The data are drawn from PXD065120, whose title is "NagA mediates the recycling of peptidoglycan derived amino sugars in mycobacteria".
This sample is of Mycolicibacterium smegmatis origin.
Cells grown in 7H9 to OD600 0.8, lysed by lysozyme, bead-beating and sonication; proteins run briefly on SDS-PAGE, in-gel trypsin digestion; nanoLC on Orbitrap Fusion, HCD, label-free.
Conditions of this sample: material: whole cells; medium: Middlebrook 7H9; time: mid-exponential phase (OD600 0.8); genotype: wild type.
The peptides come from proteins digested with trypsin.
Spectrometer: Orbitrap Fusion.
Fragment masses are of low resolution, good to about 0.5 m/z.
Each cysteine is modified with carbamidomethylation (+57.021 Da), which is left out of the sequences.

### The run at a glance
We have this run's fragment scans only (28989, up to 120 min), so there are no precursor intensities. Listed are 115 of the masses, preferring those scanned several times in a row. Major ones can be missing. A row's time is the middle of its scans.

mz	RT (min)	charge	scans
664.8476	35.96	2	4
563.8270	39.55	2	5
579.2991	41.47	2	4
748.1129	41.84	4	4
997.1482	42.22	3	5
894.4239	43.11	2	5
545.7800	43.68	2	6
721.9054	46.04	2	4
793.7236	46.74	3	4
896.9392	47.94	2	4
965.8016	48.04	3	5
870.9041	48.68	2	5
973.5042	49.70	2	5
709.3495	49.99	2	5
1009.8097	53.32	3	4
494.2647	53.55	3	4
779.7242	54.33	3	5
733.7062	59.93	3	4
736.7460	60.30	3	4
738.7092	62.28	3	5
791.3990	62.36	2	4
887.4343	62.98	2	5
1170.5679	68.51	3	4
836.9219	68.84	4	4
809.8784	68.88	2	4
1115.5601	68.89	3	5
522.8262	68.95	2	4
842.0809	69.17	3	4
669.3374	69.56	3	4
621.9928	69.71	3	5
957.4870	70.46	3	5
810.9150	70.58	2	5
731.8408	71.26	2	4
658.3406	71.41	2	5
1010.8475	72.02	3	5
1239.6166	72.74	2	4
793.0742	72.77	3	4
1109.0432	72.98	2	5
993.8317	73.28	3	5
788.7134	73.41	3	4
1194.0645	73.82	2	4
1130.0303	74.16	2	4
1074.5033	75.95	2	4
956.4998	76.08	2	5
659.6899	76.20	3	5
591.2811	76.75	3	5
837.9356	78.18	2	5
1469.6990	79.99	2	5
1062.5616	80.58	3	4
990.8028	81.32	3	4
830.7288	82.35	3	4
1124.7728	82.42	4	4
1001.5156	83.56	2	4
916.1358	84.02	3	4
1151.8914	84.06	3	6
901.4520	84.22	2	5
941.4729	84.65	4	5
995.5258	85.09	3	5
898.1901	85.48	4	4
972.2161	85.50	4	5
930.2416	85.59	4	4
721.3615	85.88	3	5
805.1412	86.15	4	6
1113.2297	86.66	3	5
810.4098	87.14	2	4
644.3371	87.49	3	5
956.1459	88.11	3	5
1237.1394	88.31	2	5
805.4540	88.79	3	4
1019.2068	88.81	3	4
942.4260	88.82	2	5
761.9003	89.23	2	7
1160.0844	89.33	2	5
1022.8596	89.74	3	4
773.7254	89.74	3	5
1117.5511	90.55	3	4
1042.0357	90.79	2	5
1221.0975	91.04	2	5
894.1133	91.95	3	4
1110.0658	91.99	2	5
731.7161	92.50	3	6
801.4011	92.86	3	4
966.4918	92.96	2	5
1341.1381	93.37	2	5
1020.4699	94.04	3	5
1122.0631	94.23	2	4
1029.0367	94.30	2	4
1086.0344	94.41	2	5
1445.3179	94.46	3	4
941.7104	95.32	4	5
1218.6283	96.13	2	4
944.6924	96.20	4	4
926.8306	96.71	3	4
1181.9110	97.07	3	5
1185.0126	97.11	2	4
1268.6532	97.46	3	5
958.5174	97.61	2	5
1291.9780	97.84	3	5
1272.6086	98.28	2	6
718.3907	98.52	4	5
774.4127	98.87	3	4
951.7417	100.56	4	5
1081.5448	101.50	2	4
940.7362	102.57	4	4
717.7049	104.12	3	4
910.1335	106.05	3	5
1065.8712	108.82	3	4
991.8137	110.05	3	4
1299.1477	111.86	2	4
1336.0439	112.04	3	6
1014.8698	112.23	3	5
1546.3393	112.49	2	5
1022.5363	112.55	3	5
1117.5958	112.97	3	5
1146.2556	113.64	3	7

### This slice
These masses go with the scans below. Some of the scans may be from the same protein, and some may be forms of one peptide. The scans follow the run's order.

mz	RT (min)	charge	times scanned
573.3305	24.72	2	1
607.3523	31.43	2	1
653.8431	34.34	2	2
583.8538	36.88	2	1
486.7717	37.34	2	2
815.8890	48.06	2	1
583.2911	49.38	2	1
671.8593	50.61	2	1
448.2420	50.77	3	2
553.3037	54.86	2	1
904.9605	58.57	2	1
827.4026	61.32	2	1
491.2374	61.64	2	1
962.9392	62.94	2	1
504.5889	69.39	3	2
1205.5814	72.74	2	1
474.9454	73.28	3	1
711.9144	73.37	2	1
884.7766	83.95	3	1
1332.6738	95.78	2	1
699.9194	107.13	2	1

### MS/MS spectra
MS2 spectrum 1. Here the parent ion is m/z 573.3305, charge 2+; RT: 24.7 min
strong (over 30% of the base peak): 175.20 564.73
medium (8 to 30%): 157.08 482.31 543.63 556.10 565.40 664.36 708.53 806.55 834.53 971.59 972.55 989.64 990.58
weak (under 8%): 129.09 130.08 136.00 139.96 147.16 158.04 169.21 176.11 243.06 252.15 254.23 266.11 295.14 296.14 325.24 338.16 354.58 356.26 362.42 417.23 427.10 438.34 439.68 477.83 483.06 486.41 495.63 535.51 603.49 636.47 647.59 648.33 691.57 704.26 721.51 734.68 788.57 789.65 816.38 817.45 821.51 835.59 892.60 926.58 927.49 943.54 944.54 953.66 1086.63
Fragment assignments: a1 at 129.09, y1-H2O at 157.08, y1 at 175.20, b2 at 254.23, y2-NH3 at 295.14, b3 at 325.24, b4 at 438.34, y4 at 482.31, b5 at 535.51, precursor-H2O²⁺ at 564.73, a6 at 636.47, b6 at 664.36, y6 at 708.53, b7 at 721.51, a8 at 806.55, b8-NH3 at 817.45, y7 at 821.51, b8 at 834.53, b8 iso1 at 835.59, y8 at 892.60, b9-H2O at 953.66, b9 at 971.59, y9 at 989.64, y9 iso1 at 990.58
Best match: RPALPEGIHR - firm, 99%

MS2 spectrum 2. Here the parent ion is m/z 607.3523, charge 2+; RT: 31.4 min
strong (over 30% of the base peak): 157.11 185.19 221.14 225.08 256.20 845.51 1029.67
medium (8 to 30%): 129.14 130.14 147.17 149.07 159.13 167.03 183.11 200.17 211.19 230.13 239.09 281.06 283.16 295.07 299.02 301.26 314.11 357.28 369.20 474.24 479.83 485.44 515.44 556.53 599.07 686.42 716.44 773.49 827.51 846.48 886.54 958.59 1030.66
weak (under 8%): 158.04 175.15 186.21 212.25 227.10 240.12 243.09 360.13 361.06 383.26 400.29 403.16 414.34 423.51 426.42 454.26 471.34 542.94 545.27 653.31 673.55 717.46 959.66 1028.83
Fragment assignments: y1-H2O at 129.14, y1 at 147.17, a2 at 157.11, b2 at 185.19, b3 at 256.20, y3 at 357.28, b4 at 369.20, y7-H2O²⁺ at 414.34, y7²⁺ at 423.51, y8²⁺ at 479.83, y4 at 485.44, y9²⁺ at 515.44, y5 at 556.53, y6 at 716.44, y6 iso1 at 717.46, y7-H2O at 827.51, y7 at 845.51, y7 iso1 at 846.48, y8 at 958.59, y8 iso1 at 959.66, y9 at 1029.67, y9 iso1 at 1030.66
Best match: AIALECAKPIK - firm, 99%

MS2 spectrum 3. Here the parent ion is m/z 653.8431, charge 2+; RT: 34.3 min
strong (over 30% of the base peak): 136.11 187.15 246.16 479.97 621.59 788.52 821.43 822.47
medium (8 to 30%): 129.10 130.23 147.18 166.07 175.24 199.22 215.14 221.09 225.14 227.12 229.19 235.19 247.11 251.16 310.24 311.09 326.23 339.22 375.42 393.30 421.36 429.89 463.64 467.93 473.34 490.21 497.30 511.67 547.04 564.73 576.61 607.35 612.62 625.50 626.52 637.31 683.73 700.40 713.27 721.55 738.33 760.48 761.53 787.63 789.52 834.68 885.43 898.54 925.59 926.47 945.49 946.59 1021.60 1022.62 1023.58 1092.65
Fragment assignments: y1-H2O at 129.10, imm(Y) at 136.11, y1 at 147.18, a2 at 187.15, b2 at 215.14, y2 at 310.24, y7²⁺ at 429.89, y8²⁺ at 473.34, y9²⁺ at 547.04, y5 at 607.35, b6 at 700.40, y6 at 721.55, b8 at 898.54, y8 at 945.49, y9 at 1092.65
Best match: TLFSHNPTVYK - firm, 99%

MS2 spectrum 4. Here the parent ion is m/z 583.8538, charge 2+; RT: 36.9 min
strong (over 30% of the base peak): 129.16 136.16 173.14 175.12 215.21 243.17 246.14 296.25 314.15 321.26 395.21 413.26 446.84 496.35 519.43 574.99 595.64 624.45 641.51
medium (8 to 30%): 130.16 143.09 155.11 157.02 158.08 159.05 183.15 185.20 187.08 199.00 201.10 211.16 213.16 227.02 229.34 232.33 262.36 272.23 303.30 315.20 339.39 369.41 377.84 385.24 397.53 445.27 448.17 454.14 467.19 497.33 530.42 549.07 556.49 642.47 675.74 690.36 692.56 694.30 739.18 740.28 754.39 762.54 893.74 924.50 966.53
Fragment assignments: y1 at 175.12, a2 at 215.21, b2 at 243.17, b3-H2O at 296.25, b3 at 314.15, y6²⁺ at 321.26, y7²⁺ at 377.84, a4 at 385.24, b4-H2O at 395.21, b4 at 413.26, y4 at 445.27, y10²⁺ at 519.43, precursor-H2O²⁺ at 574.99, y6 at 641.51, y6 iso1 at 642.47, y7 at 754.39, y9 at 924.50
Best match: ELAVIPVGGRR - firm, 99%

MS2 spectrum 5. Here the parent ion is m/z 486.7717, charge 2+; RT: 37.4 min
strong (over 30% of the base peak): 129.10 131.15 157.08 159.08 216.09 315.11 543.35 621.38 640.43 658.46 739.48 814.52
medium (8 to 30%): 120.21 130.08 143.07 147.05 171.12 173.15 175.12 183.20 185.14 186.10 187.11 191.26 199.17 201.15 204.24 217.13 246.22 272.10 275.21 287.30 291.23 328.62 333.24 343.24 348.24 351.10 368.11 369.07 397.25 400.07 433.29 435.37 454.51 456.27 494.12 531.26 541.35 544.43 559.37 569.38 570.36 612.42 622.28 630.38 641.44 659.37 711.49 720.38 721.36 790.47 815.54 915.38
Fragment assignments: y1-H2O at 129.10, a2 at 131.15, y1 at 147.05, b2 at 159.08, b3 at 216.09, y2 at 246.22, b4 at 315.11, y3 at 333.24, y5 at 543.35, y5 iso1 at 544.43, b7 at 640.43, b7 iso1 at 641.44, y6 at 658.46, y6 iso1 at 659.37, y8 at 814.52, y8 iso1 at 815.54
Best match: SAGVDPLSVK - firm, 99%

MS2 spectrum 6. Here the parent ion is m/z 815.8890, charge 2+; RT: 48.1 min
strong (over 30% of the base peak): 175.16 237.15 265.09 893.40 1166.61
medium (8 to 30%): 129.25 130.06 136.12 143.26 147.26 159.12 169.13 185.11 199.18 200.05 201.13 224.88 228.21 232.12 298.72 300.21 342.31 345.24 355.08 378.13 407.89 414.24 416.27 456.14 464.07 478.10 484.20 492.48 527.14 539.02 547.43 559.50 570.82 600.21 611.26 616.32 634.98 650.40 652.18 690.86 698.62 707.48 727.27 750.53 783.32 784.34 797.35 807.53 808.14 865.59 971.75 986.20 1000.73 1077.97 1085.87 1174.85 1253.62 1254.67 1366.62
Fragment assignments: imm(Y) at 136.12, y1 at 175.16, a2 at 237.15, b2 at 265.09, y3 at 345.24, b3 at 378.13, y4 at 416.27, y6 at 707.48, y8 at 893.40, y11 at 1166.61, y12 at 1253.62, y12 iso1 at 1254.67, y13 at 1366.62
Best match: TYLSGSEADYQAAVR - firm, 99%

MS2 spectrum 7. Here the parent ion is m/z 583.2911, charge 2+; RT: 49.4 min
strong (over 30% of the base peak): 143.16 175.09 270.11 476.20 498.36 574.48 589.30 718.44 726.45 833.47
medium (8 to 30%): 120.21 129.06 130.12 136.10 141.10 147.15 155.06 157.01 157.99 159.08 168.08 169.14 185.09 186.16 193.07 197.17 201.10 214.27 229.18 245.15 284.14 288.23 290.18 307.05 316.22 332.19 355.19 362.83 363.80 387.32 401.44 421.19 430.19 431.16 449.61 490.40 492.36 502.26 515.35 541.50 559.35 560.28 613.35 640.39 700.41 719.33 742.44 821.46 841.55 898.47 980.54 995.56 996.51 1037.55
Fragment assignments: a2 at 143.16, imm(W) at 159.08, y1 at 175.09, y2 at 290.18, y3 at 476.20, y8²⁺ at 498.36, precursor-H2O²⁺ at 574.48, y4 at 613.35, y5 at 726.45, y6 at 841.55, y7 at 898.47, y8 at 995.56, y8 iso1 at 996.51
Best match: GLPGDLHWDR - firm, 99%

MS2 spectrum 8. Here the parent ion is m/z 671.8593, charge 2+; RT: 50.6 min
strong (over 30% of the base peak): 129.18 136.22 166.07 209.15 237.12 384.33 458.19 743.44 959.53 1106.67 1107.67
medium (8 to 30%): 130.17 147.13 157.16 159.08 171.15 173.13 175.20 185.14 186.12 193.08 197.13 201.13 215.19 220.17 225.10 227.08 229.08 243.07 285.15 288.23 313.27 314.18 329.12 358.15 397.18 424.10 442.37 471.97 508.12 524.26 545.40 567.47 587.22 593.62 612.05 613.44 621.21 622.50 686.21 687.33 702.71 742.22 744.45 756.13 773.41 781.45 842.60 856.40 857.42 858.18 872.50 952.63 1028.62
Fragment assignments: y1-H2O at 157.16, y1 at 175.20, a2 at 209.15, b2 at 237.12, b3 at 384.33, y4 at 545.40, y10²⁺ at 622.50, y6 at 773.41, y7 at 872.50, y8 at 959.53, y9 at 1106.67, y9 iso1 at 1107.67
Best match: VHFSVVEELQR - firm, 99%

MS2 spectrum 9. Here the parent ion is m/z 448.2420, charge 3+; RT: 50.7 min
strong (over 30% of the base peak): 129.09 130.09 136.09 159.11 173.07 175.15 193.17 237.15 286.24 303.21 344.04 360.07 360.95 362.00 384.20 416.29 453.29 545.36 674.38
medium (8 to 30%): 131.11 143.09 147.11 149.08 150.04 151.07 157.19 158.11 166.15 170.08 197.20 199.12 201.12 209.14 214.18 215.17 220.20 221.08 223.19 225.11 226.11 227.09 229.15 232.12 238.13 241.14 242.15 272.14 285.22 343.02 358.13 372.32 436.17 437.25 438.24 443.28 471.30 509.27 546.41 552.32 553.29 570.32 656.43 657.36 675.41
Same neutral mass as scan 8, at another charge and at about the same time. The peaks in common include scan 8's b2, b3, y1 and y4.
Fragment assignments: y1-NH3 at 158.11, y1 at 175.15, a2 at 209.14, b2 at 237.15, y2-H2O at 285.22, y2 at 303.21, b3 at 384.20, y3 at 416.29, a4 at 443.28, b4-H2O at 453.29, b4 at 471.30, y4 at 545.36, y4 iso1 at 546.41, b5-H2O at 552.32, b5-H2O iso1 at 553.29, b5 at 570.32, y5 at 674.38, y5 iso1 at 675.41
Best match: VHFSVVEELQR - firm, 99%

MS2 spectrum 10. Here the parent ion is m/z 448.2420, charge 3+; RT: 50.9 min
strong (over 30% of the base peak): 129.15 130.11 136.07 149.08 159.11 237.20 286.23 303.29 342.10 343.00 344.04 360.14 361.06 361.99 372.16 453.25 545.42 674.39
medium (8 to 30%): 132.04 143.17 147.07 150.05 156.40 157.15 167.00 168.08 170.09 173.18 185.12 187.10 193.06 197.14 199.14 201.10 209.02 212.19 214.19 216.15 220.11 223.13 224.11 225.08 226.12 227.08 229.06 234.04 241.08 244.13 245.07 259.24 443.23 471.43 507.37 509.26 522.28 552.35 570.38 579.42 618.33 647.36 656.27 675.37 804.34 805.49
The same precursor as scan 9 and at about the same time. Recurring here: scan 9's b2, b5, y2, y4 and y5.
Fragment assignments: b2 at 237.20, y2 at 303.29, b4 or y8-H2O²⁺ at 471.43, y4 at 545.42, b5-H2O at 552.35, b5 at 570.38, y5 at 674.39, y5 iso1 at 675.37
Best match: VHFSVVEELQR - firm, 99%

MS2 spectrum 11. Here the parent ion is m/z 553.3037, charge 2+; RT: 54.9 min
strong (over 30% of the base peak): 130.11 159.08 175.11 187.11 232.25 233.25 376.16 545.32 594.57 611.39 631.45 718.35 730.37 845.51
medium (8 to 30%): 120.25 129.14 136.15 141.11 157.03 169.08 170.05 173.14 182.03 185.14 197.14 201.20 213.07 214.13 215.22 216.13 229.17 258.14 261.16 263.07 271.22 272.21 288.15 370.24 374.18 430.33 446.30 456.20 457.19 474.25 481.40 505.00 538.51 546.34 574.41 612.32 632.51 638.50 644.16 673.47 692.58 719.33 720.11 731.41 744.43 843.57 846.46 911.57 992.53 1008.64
Fragment assignments: y1-H2O at 157.03, y1 at 175.11, a2 at 233.25, b2 at 261.16, y2 at 288.15, b3 at 376.16, y4 at 446.30, y6 at 574.41, y7 at 631.45, y7 iso1 at 632.51, y8 at 730.37, y8 iso1 at 731.41, y9 at 845.51, y9 iso1 at 846.46, y10 at 992.53
Best match: IFDVGGASAIR - firm, 99%

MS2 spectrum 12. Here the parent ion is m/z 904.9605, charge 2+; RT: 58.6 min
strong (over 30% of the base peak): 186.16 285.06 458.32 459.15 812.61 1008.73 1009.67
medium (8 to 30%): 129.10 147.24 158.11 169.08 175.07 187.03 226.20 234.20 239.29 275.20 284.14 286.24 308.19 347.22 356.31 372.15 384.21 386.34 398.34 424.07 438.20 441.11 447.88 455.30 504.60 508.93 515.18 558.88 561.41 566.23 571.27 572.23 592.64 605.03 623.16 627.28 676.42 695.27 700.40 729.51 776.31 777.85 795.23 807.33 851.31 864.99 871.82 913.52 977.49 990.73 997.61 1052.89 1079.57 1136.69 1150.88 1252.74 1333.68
Fragment assignments: y1-NH3 at 158.11, b2-H2O at 169.08, y1 at 175.07, b4 at 386.34, y4 at 458.32, y5 at 571.27, y8 at 812.61, y10-H2O at 990.73, b11 at 997.61, y10 at 1008.73, y10 iso1 at 1009.67, y11 at 1079.57, y12 at 1136.69, b15-H2O at 1333.68
Best match: VSAQGDDGAPVGAIIPADR - firm, 99%

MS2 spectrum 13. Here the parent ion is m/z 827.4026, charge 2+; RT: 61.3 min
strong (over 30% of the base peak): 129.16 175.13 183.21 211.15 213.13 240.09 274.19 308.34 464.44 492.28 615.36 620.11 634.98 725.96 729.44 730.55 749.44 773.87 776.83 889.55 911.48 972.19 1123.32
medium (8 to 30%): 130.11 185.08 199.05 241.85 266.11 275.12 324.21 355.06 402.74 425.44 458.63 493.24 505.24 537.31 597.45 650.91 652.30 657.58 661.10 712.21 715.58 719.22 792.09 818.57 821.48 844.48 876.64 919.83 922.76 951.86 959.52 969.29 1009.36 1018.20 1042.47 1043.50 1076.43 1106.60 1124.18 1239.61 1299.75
Fragment assignments: a2 at 129.16, y1 at 175.13, b4 at 355.06, b5 at 492.28, b9²⁺ at 505.24, y13²⁺ at 749.44, precursor-H2O²⁺ at 818.57, b9 at 1009.36, y9-H2O at 1043.50, b10-H2O at 1106.60, y11 at 1299.75
Best match: VGVVHTDDWDGIGQR - good, 90%

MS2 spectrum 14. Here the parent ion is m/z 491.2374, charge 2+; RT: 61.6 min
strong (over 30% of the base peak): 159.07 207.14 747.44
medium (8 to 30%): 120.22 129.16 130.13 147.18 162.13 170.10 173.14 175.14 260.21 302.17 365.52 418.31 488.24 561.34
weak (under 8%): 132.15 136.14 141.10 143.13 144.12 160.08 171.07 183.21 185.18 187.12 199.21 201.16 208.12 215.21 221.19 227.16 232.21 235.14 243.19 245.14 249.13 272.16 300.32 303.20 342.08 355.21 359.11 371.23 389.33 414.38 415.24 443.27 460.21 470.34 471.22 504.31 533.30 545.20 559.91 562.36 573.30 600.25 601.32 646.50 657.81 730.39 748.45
Fragment assignments: imm(F) at 120.22, y1-H2O at 129.16, y1 at 147.18, imm(W) at 159.07, a2 at 207.14, b2 at 235.14, y2-NH3 at 243.19, y2 at 260.21, y3-H2O at 371.23, y3 at 389.33, b4-H2O at 460.21, y4 at 504.31, y5 at 561.34, y5 iso1 at 562.36, y6-NH3 at 730.39, y6 at 747.44, y6 iso1 at 748.45
Best match: SFWGDELK - firm, 99%

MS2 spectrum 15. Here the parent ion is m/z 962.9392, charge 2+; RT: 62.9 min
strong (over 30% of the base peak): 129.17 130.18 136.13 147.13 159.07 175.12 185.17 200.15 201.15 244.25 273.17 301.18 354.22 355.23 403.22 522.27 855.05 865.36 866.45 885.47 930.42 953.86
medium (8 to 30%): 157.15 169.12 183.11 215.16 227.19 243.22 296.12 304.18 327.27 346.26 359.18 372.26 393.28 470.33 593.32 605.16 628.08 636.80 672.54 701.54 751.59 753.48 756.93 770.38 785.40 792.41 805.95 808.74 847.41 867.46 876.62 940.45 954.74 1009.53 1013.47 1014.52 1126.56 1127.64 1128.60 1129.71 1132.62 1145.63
Fragment assignments: y1-H2O at 129.17, imm(Y) at 136.13, y1 at 147.13, imm(W) at 159.07, a2 at 273.17, b2 at 301.18, b3-H2O at 354.22, b3 at 372.26, y3 at 393.28, y4 at 522.27, y5 at 593.32, precursor-H2O²⁺ at 953.86, y8 at 1009.53, b11-H2O at 1128.60, b11-H2O iso1 at 1129.71
Best match: HYAEAAGSEETWAEFVK - good, 90%

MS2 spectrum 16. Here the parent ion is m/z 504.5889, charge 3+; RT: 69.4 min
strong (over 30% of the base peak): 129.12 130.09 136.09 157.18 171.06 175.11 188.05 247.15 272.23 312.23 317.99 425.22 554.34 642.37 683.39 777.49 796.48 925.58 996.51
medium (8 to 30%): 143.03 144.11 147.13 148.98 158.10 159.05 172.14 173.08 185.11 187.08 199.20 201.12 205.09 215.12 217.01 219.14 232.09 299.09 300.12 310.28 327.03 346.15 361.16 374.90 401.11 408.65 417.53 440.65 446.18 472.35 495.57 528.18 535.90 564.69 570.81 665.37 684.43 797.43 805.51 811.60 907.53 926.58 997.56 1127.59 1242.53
Fragment assignments: b2 at 171.06, y1 at 175.11, y2 at 312.23, y3 at 425.22, y4 at 554.34, y9²⁺ at 564.69, y5-H2O at 665.37, y5 at 683.39, y5 iso1 at 684.43, y6 at 796.48, y6 iso1 at 797.43, y7 at 925.58, y7 iso1 at 926.58, y8 at 996.51, y9 at 1127.59, y10 at 1242.53
Best match: LGVDMAELEELHR - firm, 99%

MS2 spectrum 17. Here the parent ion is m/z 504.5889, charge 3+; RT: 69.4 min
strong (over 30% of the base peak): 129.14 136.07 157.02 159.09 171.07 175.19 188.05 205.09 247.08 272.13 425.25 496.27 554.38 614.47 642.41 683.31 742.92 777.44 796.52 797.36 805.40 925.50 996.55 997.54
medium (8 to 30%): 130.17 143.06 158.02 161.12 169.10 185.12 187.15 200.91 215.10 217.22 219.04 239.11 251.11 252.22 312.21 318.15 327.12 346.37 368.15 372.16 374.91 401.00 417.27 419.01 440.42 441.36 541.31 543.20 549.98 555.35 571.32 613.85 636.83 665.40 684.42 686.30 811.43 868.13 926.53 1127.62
Same precursor as scan 16 and at about the same time. Shared peaks include scan 16's y2, y3, y4, y5, y6, y7, y8 and y9.
Fragment assignments: a2 at 143.06, b2 at 171.07, y1 at 175.19, b3-H2O at 252.22, y2 at 312.21, y3 at 425.25, y4 at 554.38, y4 iso1 at 555.35, y5-H2O at 665.40, y5 at 683.31, y5 iso1 at 684.42, y6 at 796.52, y6 iso1 at 797.36, b8-H2O at 811.43, y7 at 925.50, y7 iso1 at 926.53, y8 at 996.55, y8 iso1 at 997.54, y9 at 1127.62
Best match: LGVDMAELEELHR - firm, 99%

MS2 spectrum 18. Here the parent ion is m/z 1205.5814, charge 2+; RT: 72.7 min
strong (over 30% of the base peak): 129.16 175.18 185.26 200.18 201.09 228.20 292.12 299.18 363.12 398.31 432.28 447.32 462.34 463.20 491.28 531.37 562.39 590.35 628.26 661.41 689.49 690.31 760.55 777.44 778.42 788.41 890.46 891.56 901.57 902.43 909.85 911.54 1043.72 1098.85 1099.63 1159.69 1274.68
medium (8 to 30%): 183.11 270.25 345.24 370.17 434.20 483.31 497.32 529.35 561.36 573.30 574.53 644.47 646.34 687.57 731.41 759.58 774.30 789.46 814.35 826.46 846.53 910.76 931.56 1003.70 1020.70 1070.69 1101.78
Fragment assignments: y1 or a2 at 175.18, y5 at 562.39, b9 at 890.46, b9 iso1 at 891.56, y9 at 902.43, y10 or b10 at 1003.70
Best match: TTLDDAVSSIESGMTIGIGGWGSR - good, 90%

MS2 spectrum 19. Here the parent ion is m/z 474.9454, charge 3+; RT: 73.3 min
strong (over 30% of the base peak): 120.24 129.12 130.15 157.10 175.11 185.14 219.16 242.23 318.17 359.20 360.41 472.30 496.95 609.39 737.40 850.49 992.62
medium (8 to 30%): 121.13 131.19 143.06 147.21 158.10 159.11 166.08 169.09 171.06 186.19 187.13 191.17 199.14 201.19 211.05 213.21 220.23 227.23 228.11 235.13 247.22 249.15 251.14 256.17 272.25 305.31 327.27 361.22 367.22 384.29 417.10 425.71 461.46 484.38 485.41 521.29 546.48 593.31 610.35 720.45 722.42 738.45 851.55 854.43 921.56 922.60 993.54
Fragment assignments: imm(F) at 120.24, a2 or y1-H2O at 157.10, y1 at 175.11, b2 at 185.14, y2 at 272.25, y5²⁺ at 305.31, y3 at 359.20, y7²⁺ at 425.71, y8²⁺ at 461.46, y4 at 472.30, y9²⁺ at 496.95, y10²⁺ at 546.48, y5 at 609.39, y5 iso1 at 610.35, y6 at 737.40, y6 iso1 at 738.45, y7 at 850.49, y7 iso1 at 851.55, y8 at 921.56, y8 iso1 at 922.60, y9 at 992.62, y9 iso1 at 993.54
Best match: LAFVAALQHLSPR - firm, 99%

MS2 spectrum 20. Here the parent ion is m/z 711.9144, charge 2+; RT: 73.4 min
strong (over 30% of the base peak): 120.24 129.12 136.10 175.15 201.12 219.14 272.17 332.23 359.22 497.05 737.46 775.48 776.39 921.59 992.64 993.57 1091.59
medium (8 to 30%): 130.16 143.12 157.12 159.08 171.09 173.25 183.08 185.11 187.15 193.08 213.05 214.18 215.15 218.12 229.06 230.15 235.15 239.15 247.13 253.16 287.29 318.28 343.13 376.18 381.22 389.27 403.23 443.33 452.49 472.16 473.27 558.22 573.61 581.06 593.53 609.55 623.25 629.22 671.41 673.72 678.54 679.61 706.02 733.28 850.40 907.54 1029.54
Same neutral mass as scan 19, at another charge and at about the same time. Shared peaks include scan 19's y1, y2, y3, y6, y7, y8, y9 and y9²⁺.
Fragment assignments: imm(F) at 120.24, a2 or y1-H2O at 157.12, y1 at 175.15, b2 at 185.11, y2 at 272.17, b3 at 332.23, y3 at 359.22, a4 at 403.23, y9²⁺ at 497.05, y6 at 737.46, y7 at 850.40, y8 at 921.59, y9 at 992.64, y9 iso1 at 993.57, y10 at 1091.59
Best match: LAFVAALQHLSPR - firm, 99%

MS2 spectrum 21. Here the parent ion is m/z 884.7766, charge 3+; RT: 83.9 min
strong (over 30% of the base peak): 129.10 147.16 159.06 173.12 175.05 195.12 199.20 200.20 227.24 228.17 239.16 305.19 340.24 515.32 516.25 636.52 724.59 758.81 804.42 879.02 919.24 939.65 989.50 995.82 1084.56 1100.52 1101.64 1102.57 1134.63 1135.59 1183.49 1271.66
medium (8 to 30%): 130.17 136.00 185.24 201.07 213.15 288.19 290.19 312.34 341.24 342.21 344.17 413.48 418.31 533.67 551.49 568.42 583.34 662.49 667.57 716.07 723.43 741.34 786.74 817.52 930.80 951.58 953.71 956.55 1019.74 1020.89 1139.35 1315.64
Fragment assignments: y1-H2O at 129.10, y1 at 147.16, b2 at 239.16, y3-NH3 at 288.19, y3 at 305.19, y4 at 418.31, y5 at 515.32, y5 iso1 at 516.25, b12-H2O²⁺ at 583.34, y11²⁺ at 636.52, y6 at 662.49, b8-H2O at 723.43, b8 at 741.34, y22³⁺ at 786.74, b16²⁺ at 817.52, precursor-H2O³⁺ at 879.02, b18²⁺ at 939.65, b10-H2O at 951.58, y17²⁺ at 956.55, b19²⁺ at 995.82, y9 at 1019.74, b11 at 1084.56, y10 at 1134.63, b12 at 1183.49, y11 at 1271.66
Best match: HTGSGTTVLDDVVVHDDELFPLGTK - firm, 99%

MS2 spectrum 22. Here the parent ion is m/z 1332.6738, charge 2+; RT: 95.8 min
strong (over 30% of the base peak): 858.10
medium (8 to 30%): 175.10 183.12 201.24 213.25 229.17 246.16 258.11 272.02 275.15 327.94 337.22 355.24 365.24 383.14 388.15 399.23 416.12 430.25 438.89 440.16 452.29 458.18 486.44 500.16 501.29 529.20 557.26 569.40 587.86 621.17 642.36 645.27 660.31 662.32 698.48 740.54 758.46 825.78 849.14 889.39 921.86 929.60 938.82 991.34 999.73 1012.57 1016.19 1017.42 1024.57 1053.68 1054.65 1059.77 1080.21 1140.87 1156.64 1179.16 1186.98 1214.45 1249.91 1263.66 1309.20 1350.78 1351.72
Fragment assignments: y1 at 175.10, y2 at 246.16, b3 at 258.11, a5 at 430.25, b5-H2O at 440.16, b5 at 458.18, a6 at 529.20, b6 at 557.26, y5 at 569.40, y6 at 698.48, y16²⁺ at 858.10, y9 at 1053.68, y11 at 1263.66, y12 at 1350.78, y12 iso1 at 1351.72
Best match: VASAEVYDDPPGLSPLPEEEPLIAR - good, 90%

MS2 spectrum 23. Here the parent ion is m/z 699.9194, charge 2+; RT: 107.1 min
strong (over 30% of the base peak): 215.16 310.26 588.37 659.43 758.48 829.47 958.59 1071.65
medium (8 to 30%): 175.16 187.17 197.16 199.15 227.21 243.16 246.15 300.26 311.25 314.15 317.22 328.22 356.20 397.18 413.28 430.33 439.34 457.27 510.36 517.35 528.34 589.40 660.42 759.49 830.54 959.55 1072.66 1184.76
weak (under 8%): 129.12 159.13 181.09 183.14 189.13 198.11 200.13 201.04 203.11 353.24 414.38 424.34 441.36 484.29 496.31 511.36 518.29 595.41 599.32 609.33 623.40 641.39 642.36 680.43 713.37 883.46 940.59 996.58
Fragment assignments: y1 at 175.16, a2 at 187.17, b2-H2O at 197.16, b2 at 215.16, y2 at 246.15, a3 at 300.26, b3-H2O at 310.26, y3 at 317.22, b3 at 328.22, y4-NH3 or a4 at 413.28, b4-NH3 at 424.34, y4 at 430.33, b4 at 441.36, y5 at 517.35, y5 iso1 at 518.29, y6 at 588.37, y6 iso1 at 589.40, b6-H2O at 623.40, y7 at 659.43, y7 iso1 at 660.42, y8 at 758.48, y8 iso1 at 759.49, y9 at 829.47, y9 iso1 at 830.54, y10-H2O at 940.59, y10 at 958.59, y10 iso1 at 959.55, y11 at 1071.65, y11 iso1 at 1072.66, y12 at 1184.76
Best match: LTILEAVAASIAAR - firm, 99%

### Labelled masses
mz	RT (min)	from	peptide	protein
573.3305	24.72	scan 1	RPALPEGIHR	acpS
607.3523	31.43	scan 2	AIALECAKPIK	Aldehyde Dehydrogenase (I7FAK0)
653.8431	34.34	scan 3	TLFSHNPTVYK	Acyl-CoA dehydrogenase (I7FLM8)
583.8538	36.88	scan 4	ELAVIPVGGRR	Aldehyde Dehydrogenase (I7FAK0)
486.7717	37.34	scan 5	SAGVDPLSVK	Regulatory protein, MarR (A0QPW1)
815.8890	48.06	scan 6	TYLSGSEADYQAAVR	Coa-transferase (Alpha subunit) (I7GFY8)
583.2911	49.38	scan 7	GLPGDLHWDR	4-phosphopantetheinyl transferase (I7FJX6)
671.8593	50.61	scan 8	VHFSVVEELQR	Acyl-CoA dehydrogenase (I7FLM8)
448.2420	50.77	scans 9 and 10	VHFSVVEELQR	Acyl-CoA dehydrogenase (I7FLM8)
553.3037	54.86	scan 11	IFDVGGASAIR	Acyl-CoA dehydrogenase (I7FLM8)
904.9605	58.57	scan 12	VSAQGDDGAPVGAIIPADR	Acyl-CoA dehydrogenase (I7FLM8)
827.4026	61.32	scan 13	VGVVHTDDWDGIGQR	Acyl-CoA dehydrogenase (I7FLM8)
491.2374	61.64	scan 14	SFWGDELK	Coa-transferase (Alpha subunit) (I7GFY8)
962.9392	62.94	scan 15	HYAEAAGSEETWAEFVK	Coa-transferase (Alpha subunit) (I7GFY8)
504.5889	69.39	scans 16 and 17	LGVDMAELEELHR	Regulatory protein, MarR (A0QPW1)
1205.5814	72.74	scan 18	TTLDDAVSSIESGMTIGIGGWGSR	Coa-transferase (Alpha subunit) (I7GFY8)
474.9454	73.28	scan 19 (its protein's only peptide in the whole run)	LAFVAALQHLSPR	sigG (rests on one peptide)
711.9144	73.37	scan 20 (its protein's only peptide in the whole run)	LAFVAALQHLSPR	sigG (rests on one peptide)
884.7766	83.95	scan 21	HTGSGTTVLDDVVVHDDELFPLGTK	Acyl-CoA dehydrogenase (I7FLM8)
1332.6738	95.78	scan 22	VASAEVYDDPPGLSPLPEEEPLIAR	4-phosphopantetheinyl transferase (I7FJX6)
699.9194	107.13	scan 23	LTILEAVAASIAAR	Aldehyde Dehydrogenase (I7FAK0)

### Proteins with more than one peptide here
- Scans 2, 4 and 23: 3 peptides of Aldehyde Dehydrogenase (MSMEI_2110, I7FAK0). These scans cover residues 39-49, 72-85 and 92-102 of its 480 residues.
- Scans 3, 8, 9, 10, 11, 12, 13 and 21: 6 peptides of Acyl-CoA dehydrogenase (MSMEI_3175, I7FLM8). These scans cover residues 93-103, 172-230, 352-362 and 376-386 of its 406 residues.
- Scans 5, 16 and 17: 2 peptides of Regulatory protein, MarR (MSMEG_0538, A0QPW1). These scans cover residues 61-70 and 134-146 of its 163 residues.
- Scans 6, 14, 15 and 18: 4 peptides of Coa-transferase (Alpha subunit) (MSMEI_5841, I7GFY8). These scans cover residues 6-29, 131-138 and 254-285 of its 295 residues.
- Scans 7 and 22: 2 peptides of 4-phosphopantetheinyl transferase (MSMEI_2585, I7FJX6). These scans cover residues 14-38 and 135-144 of its 221 residues.